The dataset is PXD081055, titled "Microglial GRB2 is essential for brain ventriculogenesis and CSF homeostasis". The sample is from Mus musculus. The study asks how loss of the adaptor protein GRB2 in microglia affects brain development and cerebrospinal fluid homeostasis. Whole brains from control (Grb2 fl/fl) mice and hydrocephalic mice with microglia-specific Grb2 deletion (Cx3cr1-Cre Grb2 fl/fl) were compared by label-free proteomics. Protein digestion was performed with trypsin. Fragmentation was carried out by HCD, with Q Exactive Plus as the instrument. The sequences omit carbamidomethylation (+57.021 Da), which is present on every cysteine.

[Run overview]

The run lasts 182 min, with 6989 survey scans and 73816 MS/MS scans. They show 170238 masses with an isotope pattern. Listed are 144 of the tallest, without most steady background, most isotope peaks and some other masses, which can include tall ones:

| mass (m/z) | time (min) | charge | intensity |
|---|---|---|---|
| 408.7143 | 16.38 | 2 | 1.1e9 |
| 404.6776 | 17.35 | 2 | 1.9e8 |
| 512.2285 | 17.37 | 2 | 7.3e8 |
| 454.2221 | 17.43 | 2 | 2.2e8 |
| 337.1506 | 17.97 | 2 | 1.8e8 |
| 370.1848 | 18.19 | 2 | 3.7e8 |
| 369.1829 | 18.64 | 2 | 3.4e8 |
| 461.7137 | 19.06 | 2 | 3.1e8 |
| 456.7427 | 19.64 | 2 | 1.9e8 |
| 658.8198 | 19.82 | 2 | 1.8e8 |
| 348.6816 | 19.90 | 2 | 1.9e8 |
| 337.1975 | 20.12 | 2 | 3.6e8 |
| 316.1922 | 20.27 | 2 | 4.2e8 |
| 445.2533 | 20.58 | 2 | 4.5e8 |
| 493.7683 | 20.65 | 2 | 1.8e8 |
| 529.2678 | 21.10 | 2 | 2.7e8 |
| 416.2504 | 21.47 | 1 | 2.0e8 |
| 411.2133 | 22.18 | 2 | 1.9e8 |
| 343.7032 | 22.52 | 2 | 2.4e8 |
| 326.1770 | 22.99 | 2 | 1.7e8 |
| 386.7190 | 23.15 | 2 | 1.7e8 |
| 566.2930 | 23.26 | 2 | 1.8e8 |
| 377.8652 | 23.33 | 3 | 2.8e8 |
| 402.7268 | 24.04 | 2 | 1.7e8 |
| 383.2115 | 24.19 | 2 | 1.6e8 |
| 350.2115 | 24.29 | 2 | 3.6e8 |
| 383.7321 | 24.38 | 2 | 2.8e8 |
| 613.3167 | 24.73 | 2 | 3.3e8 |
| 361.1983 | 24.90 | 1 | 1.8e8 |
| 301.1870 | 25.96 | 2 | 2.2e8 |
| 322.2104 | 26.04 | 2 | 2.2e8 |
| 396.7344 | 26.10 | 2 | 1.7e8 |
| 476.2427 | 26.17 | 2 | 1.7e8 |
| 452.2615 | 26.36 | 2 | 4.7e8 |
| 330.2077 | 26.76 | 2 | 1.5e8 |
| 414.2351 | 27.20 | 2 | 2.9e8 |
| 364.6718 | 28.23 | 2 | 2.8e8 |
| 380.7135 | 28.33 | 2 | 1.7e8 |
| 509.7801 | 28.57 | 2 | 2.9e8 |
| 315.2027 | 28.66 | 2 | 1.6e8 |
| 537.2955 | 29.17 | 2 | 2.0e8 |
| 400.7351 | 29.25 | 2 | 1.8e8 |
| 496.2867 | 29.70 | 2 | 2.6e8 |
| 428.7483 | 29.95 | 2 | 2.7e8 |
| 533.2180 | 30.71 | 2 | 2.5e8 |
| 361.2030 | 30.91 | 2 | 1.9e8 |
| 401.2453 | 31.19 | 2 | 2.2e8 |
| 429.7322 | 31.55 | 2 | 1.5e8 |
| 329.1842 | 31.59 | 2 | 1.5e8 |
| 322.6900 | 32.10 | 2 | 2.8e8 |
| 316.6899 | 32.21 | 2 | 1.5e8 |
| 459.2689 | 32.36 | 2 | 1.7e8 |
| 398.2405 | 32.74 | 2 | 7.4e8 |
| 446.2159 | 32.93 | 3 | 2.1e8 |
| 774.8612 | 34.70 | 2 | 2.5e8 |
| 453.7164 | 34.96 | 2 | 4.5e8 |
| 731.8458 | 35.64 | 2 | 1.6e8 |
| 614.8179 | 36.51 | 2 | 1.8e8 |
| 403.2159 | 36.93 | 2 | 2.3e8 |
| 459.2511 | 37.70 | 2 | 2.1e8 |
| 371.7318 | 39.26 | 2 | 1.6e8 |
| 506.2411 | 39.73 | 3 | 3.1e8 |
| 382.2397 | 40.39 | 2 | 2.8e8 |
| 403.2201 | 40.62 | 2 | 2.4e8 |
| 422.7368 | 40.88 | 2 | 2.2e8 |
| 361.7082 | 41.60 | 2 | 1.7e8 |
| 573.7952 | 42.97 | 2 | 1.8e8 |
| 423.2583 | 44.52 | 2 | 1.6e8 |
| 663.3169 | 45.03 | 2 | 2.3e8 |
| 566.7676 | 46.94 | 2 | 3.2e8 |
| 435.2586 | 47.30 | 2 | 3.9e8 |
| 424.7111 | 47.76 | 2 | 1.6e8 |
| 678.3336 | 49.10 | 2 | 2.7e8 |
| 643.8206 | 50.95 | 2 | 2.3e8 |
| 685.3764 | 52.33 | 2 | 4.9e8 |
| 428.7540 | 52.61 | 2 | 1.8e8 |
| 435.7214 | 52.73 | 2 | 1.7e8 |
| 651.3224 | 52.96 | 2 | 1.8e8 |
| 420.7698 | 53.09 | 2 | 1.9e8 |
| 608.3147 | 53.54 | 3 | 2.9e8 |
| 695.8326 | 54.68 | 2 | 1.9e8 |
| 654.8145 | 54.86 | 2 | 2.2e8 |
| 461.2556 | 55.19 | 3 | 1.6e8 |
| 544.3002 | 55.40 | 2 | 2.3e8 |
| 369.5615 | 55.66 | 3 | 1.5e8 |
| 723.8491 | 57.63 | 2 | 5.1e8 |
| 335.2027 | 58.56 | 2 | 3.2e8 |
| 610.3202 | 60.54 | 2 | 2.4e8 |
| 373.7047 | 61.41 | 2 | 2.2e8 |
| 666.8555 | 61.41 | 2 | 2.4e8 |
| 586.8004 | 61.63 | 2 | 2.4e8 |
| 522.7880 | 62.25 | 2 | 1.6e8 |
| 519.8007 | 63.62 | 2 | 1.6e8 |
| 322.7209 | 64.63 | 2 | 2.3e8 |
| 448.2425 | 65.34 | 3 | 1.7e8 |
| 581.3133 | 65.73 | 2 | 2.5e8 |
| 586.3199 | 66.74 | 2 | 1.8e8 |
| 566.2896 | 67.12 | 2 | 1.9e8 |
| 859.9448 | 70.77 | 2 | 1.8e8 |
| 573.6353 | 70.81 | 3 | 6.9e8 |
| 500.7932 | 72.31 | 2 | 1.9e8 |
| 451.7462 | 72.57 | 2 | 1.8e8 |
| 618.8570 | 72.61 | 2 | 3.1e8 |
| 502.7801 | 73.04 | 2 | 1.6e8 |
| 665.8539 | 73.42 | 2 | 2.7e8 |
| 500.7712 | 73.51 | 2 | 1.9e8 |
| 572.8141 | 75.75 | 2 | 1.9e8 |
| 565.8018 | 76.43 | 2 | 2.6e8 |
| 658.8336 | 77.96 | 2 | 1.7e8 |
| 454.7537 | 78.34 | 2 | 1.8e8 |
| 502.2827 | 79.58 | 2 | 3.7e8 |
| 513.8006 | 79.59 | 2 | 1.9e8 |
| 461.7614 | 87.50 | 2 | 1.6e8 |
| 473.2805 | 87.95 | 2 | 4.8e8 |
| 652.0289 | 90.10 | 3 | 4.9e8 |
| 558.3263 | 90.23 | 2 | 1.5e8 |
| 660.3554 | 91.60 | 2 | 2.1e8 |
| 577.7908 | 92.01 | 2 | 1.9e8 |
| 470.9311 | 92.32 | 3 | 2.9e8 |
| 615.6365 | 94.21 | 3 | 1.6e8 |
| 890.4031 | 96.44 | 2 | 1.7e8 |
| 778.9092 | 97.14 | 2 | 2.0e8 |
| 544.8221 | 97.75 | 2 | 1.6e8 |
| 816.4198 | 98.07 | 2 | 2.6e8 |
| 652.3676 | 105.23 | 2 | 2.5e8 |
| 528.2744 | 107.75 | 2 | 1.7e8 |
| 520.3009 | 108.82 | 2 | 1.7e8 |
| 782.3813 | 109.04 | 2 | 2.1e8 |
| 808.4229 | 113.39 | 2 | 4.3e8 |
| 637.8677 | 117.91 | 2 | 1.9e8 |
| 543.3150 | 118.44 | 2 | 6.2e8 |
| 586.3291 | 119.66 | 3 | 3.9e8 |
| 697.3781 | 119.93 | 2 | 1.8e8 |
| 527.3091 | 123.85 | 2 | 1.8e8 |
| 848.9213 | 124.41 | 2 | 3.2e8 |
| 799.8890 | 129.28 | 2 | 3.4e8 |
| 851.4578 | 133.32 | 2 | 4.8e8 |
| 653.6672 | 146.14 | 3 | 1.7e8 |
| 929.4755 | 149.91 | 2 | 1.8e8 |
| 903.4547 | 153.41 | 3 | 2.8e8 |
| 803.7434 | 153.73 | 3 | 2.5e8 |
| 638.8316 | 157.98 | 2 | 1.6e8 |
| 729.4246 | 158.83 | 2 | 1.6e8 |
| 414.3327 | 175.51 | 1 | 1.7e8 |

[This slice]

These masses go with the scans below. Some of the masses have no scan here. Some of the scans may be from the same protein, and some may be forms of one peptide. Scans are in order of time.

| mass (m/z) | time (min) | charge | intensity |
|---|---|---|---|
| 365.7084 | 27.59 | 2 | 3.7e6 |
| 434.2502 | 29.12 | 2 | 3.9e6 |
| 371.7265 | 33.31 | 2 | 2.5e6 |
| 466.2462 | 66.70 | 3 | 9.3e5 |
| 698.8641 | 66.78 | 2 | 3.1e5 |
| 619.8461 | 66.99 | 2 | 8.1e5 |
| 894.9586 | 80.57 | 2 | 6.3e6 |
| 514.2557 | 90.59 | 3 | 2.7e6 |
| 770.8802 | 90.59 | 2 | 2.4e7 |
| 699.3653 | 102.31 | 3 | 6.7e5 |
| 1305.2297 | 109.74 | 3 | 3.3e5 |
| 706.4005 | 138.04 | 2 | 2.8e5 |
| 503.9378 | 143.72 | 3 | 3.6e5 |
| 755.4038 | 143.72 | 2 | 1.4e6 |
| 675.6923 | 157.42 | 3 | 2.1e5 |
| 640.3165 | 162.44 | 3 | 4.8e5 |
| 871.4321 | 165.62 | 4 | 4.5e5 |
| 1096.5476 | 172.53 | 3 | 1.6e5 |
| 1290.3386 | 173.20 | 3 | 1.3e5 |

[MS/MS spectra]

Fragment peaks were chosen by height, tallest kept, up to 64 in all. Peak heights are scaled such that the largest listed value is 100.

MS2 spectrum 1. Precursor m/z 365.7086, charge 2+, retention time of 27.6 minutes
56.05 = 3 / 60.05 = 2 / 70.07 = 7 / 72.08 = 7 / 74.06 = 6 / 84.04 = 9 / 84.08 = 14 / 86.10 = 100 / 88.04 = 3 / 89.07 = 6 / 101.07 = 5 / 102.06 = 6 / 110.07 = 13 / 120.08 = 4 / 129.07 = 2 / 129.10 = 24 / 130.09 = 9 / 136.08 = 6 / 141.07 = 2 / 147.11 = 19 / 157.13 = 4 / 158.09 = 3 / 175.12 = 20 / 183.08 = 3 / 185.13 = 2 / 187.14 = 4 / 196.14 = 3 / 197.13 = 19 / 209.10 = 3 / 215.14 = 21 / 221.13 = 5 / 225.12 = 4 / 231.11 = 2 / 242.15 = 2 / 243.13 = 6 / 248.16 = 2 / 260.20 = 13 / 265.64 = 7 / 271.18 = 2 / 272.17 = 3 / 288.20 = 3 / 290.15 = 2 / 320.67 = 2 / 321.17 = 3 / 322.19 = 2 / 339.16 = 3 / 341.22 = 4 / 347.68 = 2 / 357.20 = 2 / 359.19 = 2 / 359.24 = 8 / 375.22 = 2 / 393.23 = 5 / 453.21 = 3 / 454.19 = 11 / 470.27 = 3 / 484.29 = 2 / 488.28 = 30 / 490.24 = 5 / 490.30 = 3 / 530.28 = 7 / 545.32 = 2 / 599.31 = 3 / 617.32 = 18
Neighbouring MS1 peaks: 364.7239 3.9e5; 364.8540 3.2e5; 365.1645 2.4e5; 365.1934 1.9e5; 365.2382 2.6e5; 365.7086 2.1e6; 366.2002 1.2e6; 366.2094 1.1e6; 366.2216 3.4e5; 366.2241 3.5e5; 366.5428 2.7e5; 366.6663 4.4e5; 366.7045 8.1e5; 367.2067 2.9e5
Peaks accounted for: 86.10 is L/I immonium, 488.28 is y5, 129.10 is y1-H2O, 215.14 is a2, 147.11 is y1, 617.32 is y6, 84.08 is K-NH3 immonium, 130.09 is y1-NH3, 84.04 is E-H2O immonium, 102.06 is E immonium, 243.13 is b2, 225.12 is b2-H2O, 599.31 is y6-H2O, 357.20 is parent-NH3 2+
Shortlist: {"LEGIGNK": 0.90}
Protein: F-box and WD-40 domain protein 22 (Fbxw22, Q5XG67)

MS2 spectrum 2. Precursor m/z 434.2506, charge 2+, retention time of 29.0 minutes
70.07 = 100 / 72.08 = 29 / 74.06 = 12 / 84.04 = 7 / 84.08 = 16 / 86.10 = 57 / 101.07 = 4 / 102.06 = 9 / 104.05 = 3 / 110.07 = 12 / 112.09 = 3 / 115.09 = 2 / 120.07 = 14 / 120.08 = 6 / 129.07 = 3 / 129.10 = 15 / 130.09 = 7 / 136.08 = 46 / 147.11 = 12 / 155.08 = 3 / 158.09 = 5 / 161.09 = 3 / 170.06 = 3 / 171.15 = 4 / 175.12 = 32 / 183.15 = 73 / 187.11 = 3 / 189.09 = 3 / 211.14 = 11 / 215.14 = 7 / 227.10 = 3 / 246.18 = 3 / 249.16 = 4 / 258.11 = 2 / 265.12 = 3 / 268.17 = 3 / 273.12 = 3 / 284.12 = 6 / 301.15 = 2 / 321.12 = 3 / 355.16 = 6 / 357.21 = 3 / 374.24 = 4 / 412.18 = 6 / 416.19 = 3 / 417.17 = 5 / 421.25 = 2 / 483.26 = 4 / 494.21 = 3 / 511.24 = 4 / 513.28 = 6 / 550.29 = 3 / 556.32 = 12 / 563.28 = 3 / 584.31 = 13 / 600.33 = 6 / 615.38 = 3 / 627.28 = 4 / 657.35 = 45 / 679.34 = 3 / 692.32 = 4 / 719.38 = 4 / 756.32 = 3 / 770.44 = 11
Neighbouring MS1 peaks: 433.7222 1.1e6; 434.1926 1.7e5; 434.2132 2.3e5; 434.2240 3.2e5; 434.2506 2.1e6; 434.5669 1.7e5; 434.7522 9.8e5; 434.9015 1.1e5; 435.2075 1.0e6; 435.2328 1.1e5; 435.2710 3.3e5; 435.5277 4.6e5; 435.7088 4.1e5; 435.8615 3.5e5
Peaks accounted for: 70.07 is P immonium, 183.15 is a2, 86.10 is L/I immonium, 657.35 is y6, 72.08 is V immonium, 84.08 is K-NH3 immonium, 129.10 is y1-H2O, 147.11 is y1, 211.14 is b2, 770.44 is y7, 102.06 is E immonium, 84.04 is E-H2O immonium, 130.09 is y1-NH3, 412.18 is int. GPEQ, 284.12 is int. GPE, 600.33 is y5, 355.16 is int. PEQ, 374.24 is y3, 101.07 is Q immonium, 268.17 is b3, 155.08 is int. GP, 357.21 is y3-NH3, 246.18 is y2, 227.10 is int. PE, 258.11 is int. EQ
Shortlist: {"PIGPEQVK": 0.98}
Protein: Monocarboxylate transporter 1 (Slc16a1, P53986)

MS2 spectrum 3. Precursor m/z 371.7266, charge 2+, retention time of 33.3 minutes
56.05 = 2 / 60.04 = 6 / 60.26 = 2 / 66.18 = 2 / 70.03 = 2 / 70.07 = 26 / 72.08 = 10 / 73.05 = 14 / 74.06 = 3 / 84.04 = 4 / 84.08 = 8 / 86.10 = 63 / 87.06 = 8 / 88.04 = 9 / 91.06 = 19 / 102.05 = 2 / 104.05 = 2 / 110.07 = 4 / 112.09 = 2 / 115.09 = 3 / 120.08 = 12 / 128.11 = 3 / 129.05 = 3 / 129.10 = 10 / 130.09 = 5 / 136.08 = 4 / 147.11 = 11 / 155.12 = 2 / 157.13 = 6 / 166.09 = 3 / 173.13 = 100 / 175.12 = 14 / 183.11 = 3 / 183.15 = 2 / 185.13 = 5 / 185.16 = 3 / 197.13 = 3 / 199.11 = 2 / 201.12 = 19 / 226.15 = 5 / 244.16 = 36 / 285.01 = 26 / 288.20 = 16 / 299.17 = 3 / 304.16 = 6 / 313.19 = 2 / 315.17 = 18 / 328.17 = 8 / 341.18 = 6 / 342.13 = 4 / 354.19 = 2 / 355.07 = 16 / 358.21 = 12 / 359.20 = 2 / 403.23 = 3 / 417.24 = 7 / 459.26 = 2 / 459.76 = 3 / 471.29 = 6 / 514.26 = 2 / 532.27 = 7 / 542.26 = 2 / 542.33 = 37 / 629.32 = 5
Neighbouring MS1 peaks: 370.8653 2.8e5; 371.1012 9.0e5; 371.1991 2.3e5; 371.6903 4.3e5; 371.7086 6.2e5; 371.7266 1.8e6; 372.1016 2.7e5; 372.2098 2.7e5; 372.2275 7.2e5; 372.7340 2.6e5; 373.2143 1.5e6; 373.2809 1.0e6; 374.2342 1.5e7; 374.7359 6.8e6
Peaks accounted for: 173.13 is a2, 86.10 is L/I immonium, 542.33 is y5, 244.16 is y2, 70.07 is P immonium, 201.12 is b2, 358.21 is y3, 147.11 is y1, 129.10 is y1-H2O, 87.06 is N immonium, 84.08 is K-NH3 immonium, 60.04 is a1, 471.29 is y4, 157.13 is int. LA-CO, 341.18 is y3-NH3, 185.13 is int. LA, 226.15 is y2-H2O, 130.09 is y1-NH3, 299.17 is int. AIN, 183.11 is b2-H2O
Shortlist: {"SLAINPK": 0.99}
Protein: Talin-2 (Tln2, Q71LX4)

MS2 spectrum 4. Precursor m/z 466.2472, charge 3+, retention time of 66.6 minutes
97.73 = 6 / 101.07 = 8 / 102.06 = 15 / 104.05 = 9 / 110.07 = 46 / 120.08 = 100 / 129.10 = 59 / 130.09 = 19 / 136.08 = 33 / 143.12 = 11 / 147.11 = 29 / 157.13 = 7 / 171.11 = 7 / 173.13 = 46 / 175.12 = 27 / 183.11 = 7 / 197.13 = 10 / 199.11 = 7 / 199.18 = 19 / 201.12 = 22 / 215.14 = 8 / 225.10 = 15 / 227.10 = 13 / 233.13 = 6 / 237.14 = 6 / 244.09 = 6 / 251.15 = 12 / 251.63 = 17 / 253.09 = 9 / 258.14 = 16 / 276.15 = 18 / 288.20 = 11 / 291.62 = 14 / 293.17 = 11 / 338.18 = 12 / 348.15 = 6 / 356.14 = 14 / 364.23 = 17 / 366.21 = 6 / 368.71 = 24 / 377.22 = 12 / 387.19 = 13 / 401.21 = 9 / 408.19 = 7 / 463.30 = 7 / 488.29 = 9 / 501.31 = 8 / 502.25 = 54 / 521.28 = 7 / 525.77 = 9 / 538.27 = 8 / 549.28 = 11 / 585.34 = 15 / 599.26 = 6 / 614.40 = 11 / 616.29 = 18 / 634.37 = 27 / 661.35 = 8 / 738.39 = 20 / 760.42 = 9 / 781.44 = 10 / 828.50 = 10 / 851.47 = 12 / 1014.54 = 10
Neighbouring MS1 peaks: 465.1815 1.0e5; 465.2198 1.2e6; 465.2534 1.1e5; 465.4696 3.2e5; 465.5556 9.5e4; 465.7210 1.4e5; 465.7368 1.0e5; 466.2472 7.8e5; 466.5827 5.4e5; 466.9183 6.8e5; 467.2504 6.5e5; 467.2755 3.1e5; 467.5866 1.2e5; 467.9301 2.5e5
Peaks accounted for: 120.08 is F immonium, 129.10 is y1-H2O, 502.25 is y4, 110.07 is H immonium, 147.11 is y1, 634.37 is b6, 130.09 is y1-NH3, 199.18 is a2, 616.29 is y5, 276.15 is y2, 364.23 is b3, 251.63 is y4 2+, 258.14 is y2-H2O, 102.06 is E immonium, 356.14 is int. PEE, 227.10 is int. PE, 387.19 is y3-H2O, 251.15 is int. LH, 781.44 is b7, 199.11 is int. PE-CO, 463.30 is b4, 237.14 is int. HV, 599.26 is y5-NH3
Shortlist: {"ILHVNGFNPEEK": 0.99}
Protein: Guanine nucleotide-binding protein G(olf) subunit alpha (Gnal, Q8CGK7)

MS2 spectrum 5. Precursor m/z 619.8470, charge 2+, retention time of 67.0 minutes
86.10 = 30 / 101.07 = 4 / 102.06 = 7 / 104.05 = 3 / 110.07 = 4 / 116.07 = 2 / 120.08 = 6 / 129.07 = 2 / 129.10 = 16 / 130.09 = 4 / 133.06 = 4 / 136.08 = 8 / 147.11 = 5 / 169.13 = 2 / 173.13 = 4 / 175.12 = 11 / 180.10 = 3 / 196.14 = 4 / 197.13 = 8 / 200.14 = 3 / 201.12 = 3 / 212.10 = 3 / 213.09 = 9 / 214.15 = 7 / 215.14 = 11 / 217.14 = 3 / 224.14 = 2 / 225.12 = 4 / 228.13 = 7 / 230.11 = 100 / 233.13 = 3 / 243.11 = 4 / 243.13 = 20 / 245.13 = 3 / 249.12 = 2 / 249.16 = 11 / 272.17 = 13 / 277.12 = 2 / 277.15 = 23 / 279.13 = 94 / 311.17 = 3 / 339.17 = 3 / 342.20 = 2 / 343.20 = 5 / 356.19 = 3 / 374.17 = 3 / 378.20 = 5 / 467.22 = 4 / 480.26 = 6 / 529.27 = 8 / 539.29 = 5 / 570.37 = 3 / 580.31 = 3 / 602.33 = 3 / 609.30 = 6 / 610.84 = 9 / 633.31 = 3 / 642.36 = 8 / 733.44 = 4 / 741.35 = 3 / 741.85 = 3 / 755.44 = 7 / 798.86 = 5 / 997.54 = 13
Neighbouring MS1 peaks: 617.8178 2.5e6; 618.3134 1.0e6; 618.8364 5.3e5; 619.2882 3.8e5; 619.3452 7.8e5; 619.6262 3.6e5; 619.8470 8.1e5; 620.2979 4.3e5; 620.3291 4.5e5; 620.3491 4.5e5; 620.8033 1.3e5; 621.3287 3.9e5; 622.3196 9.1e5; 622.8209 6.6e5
Peaks accounted for: 86.10 is L/I immonium, 997.54 is y9, 272.17 is y2, 175.12 is y1, 610.84 is parent-H2O 2+, 529.27 is y4, 642.36 is y5, 214.15 is a2, 755.44 is y6, 228.13 is int. LGG, 102.06 is E immonium, 101.07 is a1, 243.11 is int. GGQ, 225.12 is b2-NH3, 467.22 is b5-NH3, 356.19 is b4, 580.31 is b6-NH3, 339.17 is b4-NH3, 224.14 is b2-H2O
Shortlist: {"QLGGQLIQEPR": 0.99}
Protein: Netrin receptor UNC5A (Unc5a, Q8K1S4)

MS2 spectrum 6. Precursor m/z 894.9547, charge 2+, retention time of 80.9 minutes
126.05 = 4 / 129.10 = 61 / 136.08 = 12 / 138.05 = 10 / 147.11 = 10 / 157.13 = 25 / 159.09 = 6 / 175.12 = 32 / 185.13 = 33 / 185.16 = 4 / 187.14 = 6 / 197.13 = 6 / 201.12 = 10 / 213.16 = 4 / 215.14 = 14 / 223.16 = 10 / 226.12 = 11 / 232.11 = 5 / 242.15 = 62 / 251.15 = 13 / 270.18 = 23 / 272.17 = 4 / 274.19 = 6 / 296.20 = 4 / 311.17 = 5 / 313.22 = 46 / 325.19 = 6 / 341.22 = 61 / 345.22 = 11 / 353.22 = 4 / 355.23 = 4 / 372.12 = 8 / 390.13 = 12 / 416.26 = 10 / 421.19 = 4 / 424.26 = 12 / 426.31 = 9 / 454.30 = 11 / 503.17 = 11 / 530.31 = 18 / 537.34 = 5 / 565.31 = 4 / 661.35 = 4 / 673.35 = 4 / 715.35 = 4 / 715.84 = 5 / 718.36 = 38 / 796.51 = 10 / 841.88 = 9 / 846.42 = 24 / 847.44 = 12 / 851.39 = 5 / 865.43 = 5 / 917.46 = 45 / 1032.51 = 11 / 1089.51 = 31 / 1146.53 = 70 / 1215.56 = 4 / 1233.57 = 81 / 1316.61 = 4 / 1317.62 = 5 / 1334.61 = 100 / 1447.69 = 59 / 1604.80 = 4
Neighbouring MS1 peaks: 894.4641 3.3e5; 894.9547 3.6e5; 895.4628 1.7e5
Peaks accounted for: no ion series assigned
Shortlist: no peptide assigned
Some peaks fit a peptide that may have been co-isolated: AIGVLTSGGDAQGMNAAVR, 2+, precursor 894.46. Ions: 175.12 is y1, 185.13 is b2, 242.15 is b3, 274.19 is y2, 341.22 is b4, 345.22 is y3, 416.26 is y4, 454.30 is b5, 530.31 is y5, 661.35 is y6, 718.36 is y7, 846.42 is y8, 917.46 is y9, 1089.51 is y11, 1146.53 is y12, 1233.57 is y13, 1334.61 is y14, 1447.69 is y15

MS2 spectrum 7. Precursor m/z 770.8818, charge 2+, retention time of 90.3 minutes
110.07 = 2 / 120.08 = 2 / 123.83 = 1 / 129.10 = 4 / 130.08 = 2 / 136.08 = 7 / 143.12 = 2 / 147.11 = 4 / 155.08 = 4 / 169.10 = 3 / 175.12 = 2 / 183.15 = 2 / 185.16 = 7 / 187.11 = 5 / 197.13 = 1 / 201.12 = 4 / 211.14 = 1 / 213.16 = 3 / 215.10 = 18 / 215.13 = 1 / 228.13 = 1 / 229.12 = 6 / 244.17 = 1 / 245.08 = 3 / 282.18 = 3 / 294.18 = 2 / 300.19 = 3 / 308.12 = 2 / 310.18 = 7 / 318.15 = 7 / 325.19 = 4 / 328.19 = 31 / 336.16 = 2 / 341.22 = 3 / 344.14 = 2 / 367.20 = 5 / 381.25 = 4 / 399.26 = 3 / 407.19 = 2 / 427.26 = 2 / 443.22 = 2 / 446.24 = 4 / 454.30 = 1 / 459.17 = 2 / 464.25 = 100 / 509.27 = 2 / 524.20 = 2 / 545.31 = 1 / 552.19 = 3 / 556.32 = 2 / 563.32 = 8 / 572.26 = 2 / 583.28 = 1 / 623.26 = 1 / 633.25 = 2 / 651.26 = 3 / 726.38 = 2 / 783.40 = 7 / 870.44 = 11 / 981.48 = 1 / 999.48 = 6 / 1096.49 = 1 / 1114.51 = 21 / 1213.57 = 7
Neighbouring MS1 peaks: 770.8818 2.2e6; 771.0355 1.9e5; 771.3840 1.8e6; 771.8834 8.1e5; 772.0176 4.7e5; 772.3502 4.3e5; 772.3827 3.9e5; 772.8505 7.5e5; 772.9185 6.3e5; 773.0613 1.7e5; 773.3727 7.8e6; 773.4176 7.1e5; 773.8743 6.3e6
Peaks accounted for: 464.25 is y4, 328.19 is b3, 1114.51 is y10, 215.10 is b2, 870.44 is y8, 563.32 is y5, 1213.57 is y11, 185.16 is int. LV-CO, 783.40 is y7, 136.08 is Y immonium, 318.15 is int. PGY, 310.18 is y2, 999.48 is y9, 229.12 is int. DL, 367.20 is y3, 187.11 is a2, 129.10 is y1-H2O, 155.08 is int. PG, 201.12 is int. DL-CO, 446.24 is y4-H2O, 147.11 is y1, 300.19 is a3, 399.26 is a4, 245.08 is int. DE, 213.16 is int. LV, 344.14 is int. VDE, 308.12 is int. SGY, 726.38 is y6, 130.08 is y1-NH3, 427.26 is b4, 407.19 is int. SGYV, 1096.49 is y10-H2O, 197.13 is int. VP
Shortlist: {"VDLVDESGYVPGYK": 0.99}
Protein: Tubulin polymerization-promoting protein (Tppp, Q7TQD2)

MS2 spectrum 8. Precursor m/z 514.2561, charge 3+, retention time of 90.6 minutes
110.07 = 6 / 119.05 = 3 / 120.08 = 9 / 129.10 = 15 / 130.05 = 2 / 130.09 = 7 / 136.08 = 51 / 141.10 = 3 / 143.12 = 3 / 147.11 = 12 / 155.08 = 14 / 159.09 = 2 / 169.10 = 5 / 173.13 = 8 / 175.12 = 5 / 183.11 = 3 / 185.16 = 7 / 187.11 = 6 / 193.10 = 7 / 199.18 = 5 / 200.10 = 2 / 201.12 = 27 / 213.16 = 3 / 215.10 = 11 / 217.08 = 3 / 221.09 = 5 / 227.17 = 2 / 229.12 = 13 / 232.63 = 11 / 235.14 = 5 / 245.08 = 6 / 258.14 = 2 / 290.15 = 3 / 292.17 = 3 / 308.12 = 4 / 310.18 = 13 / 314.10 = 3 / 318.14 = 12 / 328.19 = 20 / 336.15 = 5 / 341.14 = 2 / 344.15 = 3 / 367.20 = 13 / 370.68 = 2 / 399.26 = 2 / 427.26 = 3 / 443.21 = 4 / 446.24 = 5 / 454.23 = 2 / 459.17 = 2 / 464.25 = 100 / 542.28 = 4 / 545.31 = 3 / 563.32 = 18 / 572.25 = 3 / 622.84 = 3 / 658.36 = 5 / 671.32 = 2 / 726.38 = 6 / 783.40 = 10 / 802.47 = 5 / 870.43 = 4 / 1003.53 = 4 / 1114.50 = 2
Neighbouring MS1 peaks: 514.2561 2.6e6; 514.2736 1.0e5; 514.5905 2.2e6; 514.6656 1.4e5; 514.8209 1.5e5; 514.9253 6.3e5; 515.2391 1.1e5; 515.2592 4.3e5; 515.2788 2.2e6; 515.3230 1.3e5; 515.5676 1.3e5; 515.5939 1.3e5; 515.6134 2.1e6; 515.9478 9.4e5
The same neutral mass as scan 7, at another charge and at about the same time. The peaks in common include that scan's y2, y3, y4, y5, y6, y7, y8 and y10.
Peaks accounted for: 464.25 is y4, 136.08 is Y immonium, 201.12 is int. DL-CO, 328.19 is b3, 563.32 is y5, 129.10 is y1-H2O, 155.08 is int. PG, 367.20 is y3, 310.18 is y2, 229.12 is int. DL, 318.14 is int. PGY, 147.11 is y1, 215.10 is b2, 232.63 is y4 2+, 783.40 is y7, 193.10 is int. GY-CO, 130.09 is y1-NH3, 185.16 is int. LV-CO, 187.11 is a2, 245.08 is int. DE, 726.38 is y6, 446.24 is y4-H2O, 221.09 is int. GY, 870.43 is y8, 443.21 is int. DLVD, 308.12 is int. SGY, 542.28 is b5, 344.15 is int. VDE, 217.08 is int. ES, 427.26 is b4, 213.16 is int. LV, 292.17 is y2-H2O, 1114.50 is y10, 399.26 is a4, 671.32 is b6
Shortlist: {"VDLVDESGYVPGYK": 0.99}
Protein: Tubulin polymerization-promoting protein (Tppp, Q7TQD2)

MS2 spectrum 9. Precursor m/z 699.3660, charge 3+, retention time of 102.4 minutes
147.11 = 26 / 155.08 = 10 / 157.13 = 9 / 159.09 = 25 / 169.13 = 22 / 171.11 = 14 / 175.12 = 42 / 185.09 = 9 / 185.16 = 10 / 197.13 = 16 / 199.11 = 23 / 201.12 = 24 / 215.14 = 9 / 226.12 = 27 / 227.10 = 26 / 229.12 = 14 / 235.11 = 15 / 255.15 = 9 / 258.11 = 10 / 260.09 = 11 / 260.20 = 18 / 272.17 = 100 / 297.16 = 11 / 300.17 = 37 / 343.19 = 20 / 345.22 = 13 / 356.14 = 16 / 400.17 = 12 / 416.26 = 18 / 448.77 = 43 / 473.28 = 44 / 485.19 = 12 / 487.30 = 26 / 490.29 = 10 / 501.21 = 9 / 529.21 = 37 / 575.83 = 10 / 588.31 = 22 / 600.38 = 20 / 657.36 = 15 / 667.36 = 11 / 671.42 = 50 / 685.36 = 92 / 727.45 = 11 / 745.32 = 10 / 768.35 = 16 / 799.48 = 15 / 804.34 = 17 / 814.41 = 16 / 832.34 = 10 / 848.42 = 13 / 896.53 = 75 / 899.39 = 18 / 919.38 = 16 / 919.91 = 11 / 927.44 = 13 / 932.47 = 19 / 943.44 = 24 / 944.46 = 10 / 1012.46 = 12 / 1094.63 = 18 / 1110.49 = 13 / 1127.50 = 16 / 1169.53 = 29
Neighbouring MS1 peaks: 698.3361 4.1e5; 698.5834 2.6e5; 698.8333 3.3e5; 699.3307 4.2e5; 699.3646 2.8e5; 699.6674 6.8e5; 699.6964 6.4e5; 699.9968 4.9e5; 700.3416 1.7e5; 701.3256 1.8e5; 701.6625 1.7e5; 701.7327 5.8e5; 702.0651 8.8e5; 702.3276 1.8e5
Peaks accounted for: 896.53 is y9, 671.42 is y7, 448.77 is y9 2+, 175.12 is y1, 487.30 is y5, 600.38 is y6, 1094.63 is y11, 416.26 is y4, 799.48 is y8, 171.11 is b2, 345.22 is y3, 297.16 is int. PQA, 490.29 is y10-H2O 2+
Shortlist: {"GLPVSCTAESPTPQALAAGIR": 0.99}
Protein: Uroporphyrinogen-III synthase (Uros, P51163)
Apparently also in the isolation window: WIVPGGGMEPEEEPDGAAVR, 3+, precursor 699.33. Ions: 300.17 is b2, 473.28 is y5, 588.31 is y6, 667.36 is b7, 685.36 is y7, 814.41 is y8, 927.44 is b9, 943.44 is y9

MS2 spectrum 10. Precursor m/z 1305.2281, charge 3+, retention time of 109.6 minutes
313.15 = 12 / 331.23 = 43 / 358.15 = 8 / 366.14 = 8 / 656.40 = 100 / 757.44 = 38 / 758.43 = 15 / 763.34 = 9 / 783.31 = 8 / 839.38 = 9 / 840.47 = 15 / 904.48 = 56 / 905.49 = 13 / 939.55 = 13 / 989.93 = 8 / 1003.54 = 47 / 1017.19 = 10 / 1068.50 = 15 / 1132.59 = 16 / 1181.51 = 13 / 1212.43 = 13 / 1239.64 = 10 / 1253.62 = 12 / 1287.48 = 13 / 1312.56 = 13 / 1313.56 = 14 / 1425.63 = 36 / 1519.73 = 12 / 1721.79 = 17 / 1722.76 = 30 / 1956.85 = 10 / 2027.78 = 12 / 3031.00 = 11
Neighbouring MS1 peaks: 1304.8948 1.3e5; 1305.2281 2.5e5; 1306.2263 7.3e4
Peaks accounted for: 656.40 is y6, 904.48 is y8, 1003.54 is y9, 331.23 is y3, 757.44 is y7, 1425.63 is b12, 1721.79 is y16, 1132.59 is y10, 1313.56 is b11 M+1, 939.55 is y9-CH4SO, 1312.56 is b11, 1181.51 is b10, 1519.73 is y14, 313.15 is int. PNT, 358.15 is b3
Shortlist: {"IDEPNTPYHNMIGDDEDAYSDSEGNEVM[+15.9949]TPDILAK via the M+2 peak": 0.75, "IDEPNTPYHNMIGDDEDAYSDSEGN[+0.9840]EVM[+15.9949]TPDILAK via the M+1 peak": 0.15}
Deamidation and a 13C precursor both add about 1 Da.
Protein: Protein phosphatase inhibitor 2 (Ppp1r2, Q9DCL8)

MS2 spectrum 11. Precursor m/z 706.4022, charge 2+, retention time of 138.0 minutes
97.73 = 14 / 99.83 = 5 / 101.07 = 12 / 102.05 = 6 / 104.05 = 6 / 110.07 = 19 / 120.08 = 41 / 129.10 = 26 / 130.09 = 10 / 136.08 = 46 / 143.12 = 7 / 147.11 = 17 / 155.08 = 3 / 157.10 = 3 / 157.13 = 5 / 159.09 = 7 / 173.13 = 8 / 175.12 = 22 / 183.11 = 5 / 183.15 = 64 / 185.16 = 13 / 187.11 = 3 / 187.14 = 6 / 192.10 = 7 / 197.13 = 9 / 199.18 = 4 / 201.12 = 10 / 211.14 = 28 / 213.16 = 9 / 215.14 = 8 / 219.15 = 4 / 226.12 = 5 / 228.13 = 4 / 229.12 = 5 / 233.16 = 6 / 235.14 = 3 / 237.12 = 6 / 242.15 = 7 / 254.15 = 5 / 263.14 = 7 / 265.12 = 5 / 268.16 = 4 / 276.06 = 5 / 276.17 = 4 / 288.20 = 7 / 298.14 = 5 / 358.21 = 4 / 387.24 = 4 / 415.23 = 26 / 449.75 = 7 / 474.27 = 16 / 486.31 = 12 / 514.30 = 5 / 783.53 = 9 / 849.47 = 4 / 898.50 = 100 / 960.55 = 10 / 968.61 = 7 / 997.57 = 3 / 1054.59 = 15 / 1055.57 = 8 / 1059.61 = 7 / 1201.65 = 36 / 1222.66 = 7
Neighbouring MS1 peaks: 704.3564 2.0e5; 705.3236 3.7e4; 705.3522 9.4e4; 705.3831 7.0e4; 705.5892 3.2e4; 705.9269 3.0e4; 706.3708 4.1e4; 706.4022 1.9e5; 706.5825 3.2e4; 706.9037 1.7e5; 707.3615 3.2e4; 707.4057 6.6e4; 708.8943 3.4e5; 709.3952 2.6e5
Peaks accounted for: 898.50 is y8, 183.15 is a2, 120.08 is F immonium, 1201.65 is y11, 211.14 is b2, 415.23 is b4, 129.10 is int. GV-CO, 175.12 is y1, 474.27 is y4, 1054.59 is y10, 185.16 is int. LV-CO, 486.31 is a5, 201.12 is int. VE-CO, 213.16 is int. LV, 197.13 is int. VP, 449.75 is y8 2+, 102.05 is E immonium, 514.30 is b5, 229.12 is int. VE, 254.15 is int. GVP, 358.21 is b3, 387.24 is a4, 157.10 is int. GV, 997.57 is y9
Shortlist: {"PIFGVPLVDAVER": 0.99}
Protein: RalA-binding protein 1 (Ralbp1, Q62172)

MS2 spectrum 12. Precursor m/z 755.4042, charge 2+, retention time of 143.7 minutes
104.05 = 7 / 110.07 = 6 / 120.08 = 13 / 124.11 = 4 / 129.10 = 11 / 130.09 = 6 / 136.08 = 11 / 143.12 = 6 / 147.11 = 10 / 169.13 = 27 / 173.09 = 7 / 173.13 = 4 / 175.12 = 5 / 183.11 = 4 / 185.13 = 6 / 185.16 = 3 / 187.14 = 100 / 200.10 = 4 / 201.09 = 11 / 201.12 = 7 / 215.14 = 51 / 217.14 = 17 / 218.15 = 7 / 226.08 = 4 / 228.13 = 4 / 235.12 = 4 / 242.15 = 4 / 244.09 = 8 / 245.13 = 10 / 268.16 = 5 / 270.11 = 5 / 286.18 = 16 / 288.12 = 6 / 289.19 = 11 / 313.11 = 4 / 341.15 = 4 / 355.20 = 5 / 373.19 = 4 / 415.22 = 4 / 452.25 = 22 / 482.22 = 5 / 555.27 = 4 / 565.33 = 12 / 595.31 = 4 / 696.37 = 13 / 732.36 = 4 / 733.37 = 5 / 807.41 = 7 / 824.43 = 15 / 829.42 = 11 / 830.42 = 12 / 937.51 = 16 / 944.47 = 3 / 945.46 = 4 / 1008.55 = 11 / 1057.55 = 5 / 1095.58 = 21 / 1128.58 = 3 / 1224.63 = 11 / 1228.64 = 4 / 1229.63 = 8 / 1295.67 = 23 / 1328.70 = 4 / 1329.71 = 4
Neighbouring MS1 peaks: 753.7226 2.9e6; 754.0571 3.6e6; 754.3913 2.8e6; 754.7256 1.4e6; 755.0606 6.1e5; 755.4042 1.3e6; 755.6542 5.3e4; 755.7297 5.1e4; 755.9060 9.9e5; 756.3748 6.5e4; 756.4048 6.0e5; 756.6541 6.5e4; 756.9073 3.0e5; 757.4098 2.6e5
Peaks accounted for: 187.14 is a2, 215.14 is b2, 1295.67 is y12, 452.25 is y4, 1095.58 is y10, 217.14 is int. ML-CO, 937.51 is y8, 286.18 is b3, 824.43 is y7, 696.37 is y6, 565.33 is y5, 289.19 is y3, 201.09 is int. AE, 129.10 is y1-H2O, 1008.55 is y9, 1224.63 is y11, 136.08 is Y immonium, 147.11 is y1, 245.13 is int. ML, 201.12 is y2-NH3, 173.09 is int. AE-CO, 218.15 is y2, 104.05 is M immonium, 807.41 is y7-NH3, 288.12 is int. AES, 130.09 is y1-NH3, 185.13 is int. LA, 270.11 is int. AES-H2O, 268.16 is b3-H2O, 242.15 is int. LQ, 373.19 is int. LQM, 945.46 is b9, 555.27 is b6-H2O, 415.22 is b4
Shortlist: {"TLAESALQMLYAAK": 0.99}
Protein: Talin-2 (Tln2, Q71LX4)

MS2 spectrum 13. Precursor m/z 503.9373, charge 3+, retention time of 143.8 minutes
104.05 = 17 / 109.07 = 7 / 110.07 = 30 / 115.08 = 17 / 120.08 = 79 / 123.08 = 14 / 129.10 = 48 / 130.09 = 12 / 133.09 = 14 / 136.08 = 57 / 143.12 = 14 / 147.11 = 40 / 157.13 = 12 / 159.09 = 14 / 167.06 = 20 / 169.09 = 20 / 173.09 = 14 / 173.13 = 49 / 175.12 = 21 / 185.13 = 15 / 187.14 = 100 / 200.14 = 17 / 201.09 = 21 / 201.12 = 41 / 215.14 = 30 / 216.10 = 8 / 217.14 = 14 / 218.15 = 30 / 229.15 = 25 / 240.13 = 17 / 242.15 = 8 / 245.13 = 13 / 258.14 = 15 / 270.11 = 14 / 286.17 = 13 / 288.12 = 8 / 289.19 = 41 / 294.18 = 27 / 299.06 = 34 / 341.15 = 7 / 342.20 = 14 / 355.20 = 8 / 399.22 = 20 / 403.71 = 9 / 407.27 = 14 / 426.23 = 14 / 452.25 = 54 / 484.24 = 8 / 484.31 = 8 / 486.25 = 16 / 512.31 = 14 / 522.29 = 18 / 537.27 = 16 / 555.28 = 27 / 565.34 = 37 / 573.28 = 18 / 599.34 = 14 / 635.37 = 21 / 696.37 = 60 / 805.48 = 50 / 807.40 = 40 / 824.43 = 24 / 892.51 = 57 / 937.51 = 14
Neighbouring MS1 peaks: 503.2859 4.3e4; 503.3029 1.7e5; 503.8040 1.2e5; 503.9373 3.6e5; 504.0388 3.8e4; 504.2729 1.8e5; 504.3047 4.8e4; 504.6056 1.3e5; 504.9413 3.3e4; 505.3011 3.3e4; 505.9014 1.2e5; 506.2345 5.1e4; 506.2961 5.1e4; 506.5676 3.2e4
The same neutral mass as scan 12, at another charge and at about the same time. The peaks in common include that scan's y1, y2, y3, y4, y5, y6, y7 and y8.
Peaks accounted for: 187.14 is a2, 696.37 is y6, 136.08 is Y immonium, 452.25 is y4, 129.10 is y1-H2O, 289.19 is y3, 201.12 is y2-NH3, 807.40 is y7-NH3, 147.11 is y1, 565.34 is y5, 218.15 is y2, 215.14 is b2, 555.28 is b6-H2O, 824.43 is y7, 201.09 is int. AE, 573.28 is b6, 200.14 is y2-H2O, 104.05 is M immonium, 185.13 is int. LA, 270.11 is int. AES-H2O, 173.09 is int. AE-CO, 217.14 is int. ML-CO, 937.51 is y8, 245.13 is int. ML, 286.17 is b3, 157.13 is int. LA-CO, 130.09 is y1-NH3, 242.15 is int. LQ, 288.12 is int. AES, 484.24 is b5-H2O
Shortlist: {"TLAESALQMLYAAK": 0.99}
Protein: Talin-2 (Tln2, Q71LX4)

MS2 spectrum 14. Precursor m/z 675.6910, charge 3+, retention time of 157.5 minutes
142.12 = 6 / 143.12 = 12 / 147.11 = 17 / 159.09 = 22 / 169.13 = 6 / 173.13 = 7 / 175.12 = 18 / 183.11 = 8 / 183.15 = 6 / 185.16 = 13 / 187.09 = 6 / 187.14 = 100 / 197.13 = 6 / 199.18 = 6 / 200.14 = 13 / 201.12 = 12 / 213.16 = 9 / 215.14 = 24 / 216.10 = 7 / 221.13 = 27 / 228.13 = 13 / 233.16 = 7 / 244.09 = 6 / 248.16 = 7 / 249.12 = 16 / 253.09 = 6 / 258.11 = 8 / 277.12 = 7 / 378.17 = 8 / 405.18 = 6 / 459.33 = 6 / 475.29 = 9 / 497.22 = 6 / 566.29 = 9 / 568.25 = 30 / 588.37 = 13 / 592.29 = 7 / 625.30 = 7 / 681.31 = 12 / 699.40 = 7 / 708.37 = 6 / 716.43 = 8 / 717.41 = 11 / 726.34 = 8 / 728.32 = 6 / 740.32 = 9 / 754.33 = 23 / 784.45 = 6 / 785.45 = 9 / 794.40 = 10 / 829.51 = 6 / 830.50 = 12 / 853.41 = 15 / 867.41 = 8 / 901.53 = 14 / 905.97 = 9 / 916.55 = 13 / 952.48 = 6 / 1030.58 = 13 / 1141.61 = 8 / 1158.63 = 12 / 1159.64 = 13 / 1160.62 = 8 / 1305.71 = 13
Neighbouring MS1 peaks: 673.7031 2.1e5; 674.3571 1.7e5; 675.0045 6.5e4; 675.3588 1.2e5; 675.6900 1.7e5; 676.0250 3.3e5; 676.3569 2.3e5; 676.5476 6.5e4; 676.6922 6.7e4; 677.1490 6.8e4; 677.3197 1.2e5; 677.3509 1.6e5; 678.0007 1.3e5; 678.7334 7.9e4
Peaks accounted for: 187.14 is a2, 215.14 is b2, 147.11 is y1, 901.53 is y8, 1305.71 is y11, 1159.64 is y10 M+1, 1030.58 is y9, 588.37 is y5, 830.50 is y7, 1158.63 is y10, 717.41 is y6, 905.97 is y15 2+, 378.17 is int. TFE, 867.41 is b7, 1141.61 is y10-NH3, 592.29 is b5, 699.40 is y6-H2O, 197.13 is b2-H2O, 405.18 is int. FEQ, 459.33 is y4, 708.37 is y12-H2O 2+
Shortlist: {"TITFEQFQEALEELAKK": 0.99}
Protein: Tubulin polymerization-promoting protein (Tppp, Q7TQD2)

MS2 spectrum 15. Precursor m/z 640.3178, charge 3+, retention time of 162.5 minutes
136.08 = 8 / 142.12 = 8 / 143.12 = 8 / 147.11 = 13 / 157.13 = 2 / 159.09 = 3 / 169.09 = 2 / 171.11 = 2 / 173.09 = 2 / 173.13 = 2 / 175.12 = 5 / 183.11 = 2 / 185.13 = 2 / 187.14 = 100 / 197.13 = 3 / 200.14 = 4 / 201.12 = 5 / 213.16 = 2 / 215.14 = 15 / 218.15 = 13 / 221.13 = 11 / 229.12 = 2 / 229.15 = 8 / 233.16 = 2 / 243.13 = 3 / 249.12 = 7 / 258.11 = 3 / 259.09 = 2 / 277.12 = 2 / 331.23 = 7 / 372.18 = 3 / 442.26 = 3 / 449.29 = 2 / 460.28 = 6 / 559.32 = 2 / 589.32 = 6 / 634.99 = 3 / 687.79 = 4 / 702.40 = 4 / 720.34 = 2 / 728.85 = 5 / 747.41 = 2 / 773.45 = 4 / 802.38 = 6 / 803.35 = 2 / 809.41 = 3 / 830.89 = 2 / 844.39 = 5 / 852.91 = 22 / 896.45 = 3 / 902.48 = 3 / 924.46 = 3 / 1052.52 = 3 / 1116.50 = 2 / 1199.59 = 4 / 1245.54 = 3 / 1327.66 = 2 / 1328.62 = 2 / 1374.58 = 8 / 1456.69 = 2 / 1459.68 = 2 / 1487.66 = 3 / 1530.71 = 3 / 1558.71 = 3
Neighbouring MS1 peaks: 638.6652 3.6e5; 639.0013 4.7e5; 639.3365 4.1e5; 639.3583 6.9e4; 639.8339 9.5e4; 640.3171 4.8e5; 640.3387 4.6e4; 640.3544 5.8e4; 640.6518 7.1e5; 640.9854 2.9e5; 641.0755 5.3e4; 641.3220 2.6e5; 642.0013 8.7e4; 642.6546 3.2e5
Compared with scan 14, the neutral mass is about 106.12 Da lighter. The peaks in common include scan 14's b2 and y1. Shifted by that mass, divided by the ion's charge: scan 14's y9 to 924.46 (y8 here), y10 to 1052.52 (y9 here), y11 to 1199.59 (y10 here), y15 2+ to 852.91 (y14 2+ here).
Peaks accounted for: 187.14 is a2, 852.91 is y14 2+, 215.14 is b2, 147.11 is y1, 218.15 is y2, 221.13 is int. TF-CO, 331.23 is y3, 249.12 is int. TF, 460.28 is y4, 802.38 is y13 2+, 589.32 is y5, 201.12 is y2-NH3, 728.85 is y12 2+, 844.39 is y14-NH3 2+, 1199.59 is y10, 702.40 is y6, 200.14 is y2-H2O, 372.18 is int. LEE, 243.13 is int. LE, 442.26 is y4-H2O, 924.46 is y8, 258.11 is int. EQ, 1052.52 is y9, 197.13 is b2-H2O, 259.09 is int. EE, 1456.69 is y12, 157.13 is int. AL-CO, 720.34 is y12-NH3 2+, 1327.66 is y11, 185.13 is int. AL, 1459.68 is b12, 277.12 is int. FE
Shortlist: {"TITFEQFQEALEELAK plus a sodium ion in place of a proton (+21.982 Da), site not determined": 0.90}
Protein: Tubulin polymerization-promoting protein (Tppp, Q7TQD2)

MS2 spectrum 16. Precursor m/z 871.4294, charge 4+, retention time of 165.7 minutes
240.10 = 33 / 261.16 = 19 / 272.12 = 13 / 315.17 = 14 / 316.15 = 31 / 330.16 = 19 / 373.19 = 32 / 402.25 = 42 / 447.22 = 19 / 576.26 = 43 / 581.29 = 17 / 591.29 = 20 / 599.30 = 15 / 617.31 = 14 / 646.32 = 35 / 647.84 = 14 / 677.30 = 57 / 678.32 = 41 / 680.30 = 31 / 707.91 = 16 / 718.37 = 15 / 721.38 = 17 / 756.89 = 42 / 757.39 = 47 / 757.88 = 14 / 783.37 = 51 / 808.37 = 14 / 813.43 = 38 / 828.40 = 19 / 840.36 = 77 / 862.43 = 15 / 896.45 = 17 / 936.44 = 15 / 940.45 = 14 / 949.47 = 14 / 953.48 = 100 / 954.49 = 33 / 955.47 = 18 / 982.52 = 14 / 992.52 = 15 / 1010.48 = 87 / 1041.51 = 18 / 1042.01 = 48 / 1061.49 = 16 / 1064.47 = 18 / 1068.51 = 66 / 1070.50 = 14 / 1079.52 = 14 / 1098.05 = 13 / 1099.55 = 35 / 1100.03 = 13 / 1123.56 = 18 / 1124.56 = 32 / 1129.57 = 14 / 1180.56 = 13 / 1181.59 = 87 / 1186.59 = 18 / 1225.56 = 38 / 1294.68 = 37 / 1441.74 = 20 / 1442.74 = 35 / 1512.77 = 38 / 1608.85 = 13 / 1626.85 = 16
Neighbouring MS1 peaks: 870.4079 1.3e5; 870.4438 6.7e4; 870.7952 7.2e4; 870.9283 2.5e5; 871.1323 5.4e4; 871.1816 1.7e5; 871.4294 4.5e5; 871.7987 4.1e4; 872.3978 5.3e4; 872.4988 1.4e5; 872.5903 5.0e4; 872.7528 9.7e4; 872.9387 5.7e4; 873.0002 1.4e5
Peaks accounted for: 953.48 is y8, 1181.59 is y10, 1068.51 is y9, 783.37 is y6, 402.25 is y3, 756.89 is y13 2+, 678.32 is b6, 1512.77 is y13, 813.43 is y14 2+, 1294.68 is y11, 1099.55 is y19 2+, 1442.74 is y12 M+1, 646.32 is y5, 373.19 is int. PQF, 591.29 is b5, 1441.74 is y12, 721.38 is y12 2+, 896.45 is y7, 936.44 is y8-NH3, 647.84 is y11 2+, 1608.85 is y14-NH3
Shortlist: {"FAPQFSGYQQQDSQELLAFILDGLHEDLNR via the M+3 peak": 0.85, "something unlisted": 0.15}
Protein: Ubiquitin carboxyl-terminal hydrolase 4 (Usp4, P35123)

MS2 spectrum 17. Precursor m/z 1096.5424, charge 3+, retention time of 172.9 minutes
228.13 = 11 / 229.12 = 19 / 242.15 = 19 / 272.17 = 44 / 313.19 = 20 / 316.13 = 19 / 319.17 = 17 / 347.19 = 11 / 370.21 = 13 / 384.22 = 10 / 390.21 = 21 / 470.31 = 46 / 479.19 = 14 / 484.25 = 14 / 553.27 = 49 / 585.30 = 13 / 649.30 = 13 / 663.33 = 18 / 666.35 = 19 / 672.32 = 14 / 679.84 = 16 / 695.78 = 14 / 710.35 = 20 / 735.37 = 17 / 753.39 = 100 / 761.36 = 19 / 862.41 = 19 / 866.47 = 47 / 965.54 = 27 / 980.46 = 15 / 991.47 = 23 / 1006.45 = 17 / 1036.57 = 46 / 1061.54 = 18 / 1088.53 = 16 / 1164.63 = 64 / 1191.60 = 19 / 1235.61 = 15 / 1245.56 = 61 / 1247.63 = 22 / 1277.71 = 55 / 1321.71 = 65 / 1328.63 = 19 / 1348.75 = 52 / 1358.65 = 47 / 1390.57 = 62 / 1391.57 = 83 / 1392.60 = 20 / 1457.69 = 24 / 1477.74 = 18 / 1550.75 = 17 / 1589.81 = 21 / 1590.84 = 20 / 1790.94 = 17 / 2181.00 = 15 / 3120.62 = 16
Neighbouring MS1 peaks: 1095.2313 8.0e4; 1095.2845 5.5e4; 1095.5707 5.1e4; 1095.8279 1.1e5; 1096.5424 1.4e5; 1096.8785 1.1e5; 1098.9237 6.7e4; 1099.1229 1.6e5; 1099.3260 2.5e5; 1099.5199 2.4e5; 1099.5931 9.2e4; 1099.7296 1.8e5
Peaks accounted for: no ion series assigned
Shortlist: no peptide assigned

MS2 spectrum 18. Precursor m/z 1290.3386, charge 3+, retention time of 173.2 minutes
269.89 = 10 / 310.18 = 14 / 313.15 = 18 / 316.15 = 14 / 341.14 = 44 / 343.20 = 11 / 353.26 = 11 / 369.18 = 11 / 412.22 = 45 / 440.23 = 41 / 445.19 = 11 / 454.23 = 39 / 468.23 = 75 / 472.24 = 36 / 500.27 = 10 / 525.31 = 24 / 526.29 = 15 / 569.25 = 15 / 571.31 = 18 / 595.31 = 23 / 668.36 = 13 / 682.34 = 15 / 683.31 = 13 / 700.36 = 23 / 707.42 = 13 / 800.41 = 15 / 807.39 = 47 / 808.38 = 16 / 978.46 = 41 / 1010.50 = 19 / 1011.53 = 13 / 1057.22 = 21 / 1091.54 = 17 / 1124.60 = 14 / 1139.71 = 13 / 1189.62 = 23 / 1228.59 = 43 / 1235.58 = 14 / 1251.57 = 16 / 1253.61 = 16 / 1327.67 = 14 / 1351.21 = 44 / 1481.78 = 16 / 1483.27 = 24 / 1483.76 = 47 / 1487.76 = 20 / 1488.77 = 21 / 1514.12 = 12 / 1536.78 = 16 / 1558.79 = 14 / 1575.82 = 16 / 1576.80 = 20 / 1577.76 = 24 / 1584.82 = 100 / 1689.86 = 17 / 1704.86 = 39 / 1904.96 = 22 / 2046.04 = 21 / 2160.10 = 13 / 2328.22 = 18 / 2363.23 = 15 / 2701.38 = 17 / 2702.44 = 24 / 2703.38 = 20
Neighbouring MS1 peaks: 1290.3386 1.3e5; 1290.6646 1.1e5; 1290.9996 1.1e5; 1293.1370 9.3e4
Peaks accounted for: 1584.82 is y28 2+, 468.23 is int. PPCI, 807.39 is y7, 1351.21 is y24 2+, 1228.59 is y11, 978.46 is y9, 454.23 is b5-H2O, 472.24 is b5, 595.31 is y5, 700.36 is b7, 571.31 is b6, 2328.22 is y21, 1091.54 is y10, 1575.82 is y28-H2O 2+, 682.34 is b7-H2O, 316.15 is int. SEV, 1327.67 is y12, 343.20 is b4, 445.19 is int. SEVE
Shortlist: {"AALSEVEPPCIPYLGLILQDLTFVHLGNPDYIDGK via the M+1 peak": 0.90}
Protein: CRK SH3-binding GNRP (Rapgef1, Q3UHC1)

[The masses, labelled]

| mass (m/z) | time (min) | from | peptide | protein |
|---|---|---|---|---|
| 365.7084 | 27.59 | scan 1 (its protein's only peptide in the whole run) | LEGIGNK | Fbxw22 (rests on one peptide) |
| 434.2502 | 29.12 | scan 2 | PIGPEQVK | Slc16a1 |
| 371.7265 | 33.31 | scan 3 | SLAINPK | Tln2 |
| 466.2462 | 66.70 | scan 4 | ILHVNGFNPEEK | Gnal |
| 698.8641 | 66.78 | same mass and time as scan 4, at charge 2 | ILHVNGFNPEEK | Gnal |
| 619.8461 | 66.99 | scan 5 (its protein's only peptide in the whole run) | QLGGQLIQEPR | Unc5a (rests on one peptide) |
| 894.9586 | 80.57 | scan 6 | not assigned | - |
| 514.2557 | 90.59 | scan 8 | VDLVDESGYVPGYK | Tppp |
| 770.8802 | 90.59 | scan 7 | VDLVDESGYVPGYK | Tppp |
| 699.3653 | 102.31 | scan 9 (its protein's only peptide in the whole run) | GLPVSCTAESPTPQALAAGIR | Uros (rests on one peptide) |
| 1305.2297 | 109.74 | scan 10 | IDEPNTPYHNMIGDDEDAYSDSEGNEVM[+15.9949]TPDILAK via the M+2 peak (uncertain) | Ppp1r2 |
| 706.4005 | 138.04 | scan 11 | PIFGVPLVDAVER | Ralbp1 |
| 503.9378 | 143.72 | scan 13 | TLAESALQMLYAAK | Tln2 |
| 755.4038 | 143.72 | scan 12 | TLAESALQMLYAAK | Tln2 |
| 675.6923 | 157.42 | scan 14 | TITFEQFQEALEELAKK | Tppp |
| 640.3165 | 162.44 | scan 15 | TITFEQFQEALEELAK with a sodium ion in place of a proton (+21.982 Da) (unlocalised) | Tppp |
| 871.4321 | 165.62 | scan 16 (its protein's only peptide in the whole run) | FAPQFSGYQQQDSQELLAFILDGLHEDLNR via the M+3 peak | Usp4 (rests on one peptide) |
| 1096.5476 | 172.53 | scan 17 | not assigned | - |
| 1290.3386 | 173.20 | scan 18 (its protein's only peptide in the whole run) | AALSEVEPPCIPYLGLILQDLTFVHLGNPDYIDGK via the M+1 peak | Rapgef1 (rests on one peptide) |

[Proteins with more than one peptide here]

- Scans 3, 12 and 13: 2 peptides of Talin-2 (Tln2, Q71LX4). These scans cover residues 1622-1628 and 1770-1783 of its 2375 residues.
- Scans 7, 8, 14 and 15: 3 peptides of Tubulin polymerization-promoting protein (Tppp, Q7TQD2). These scans cover residues 109-125 and 192-205 of its 218 residues.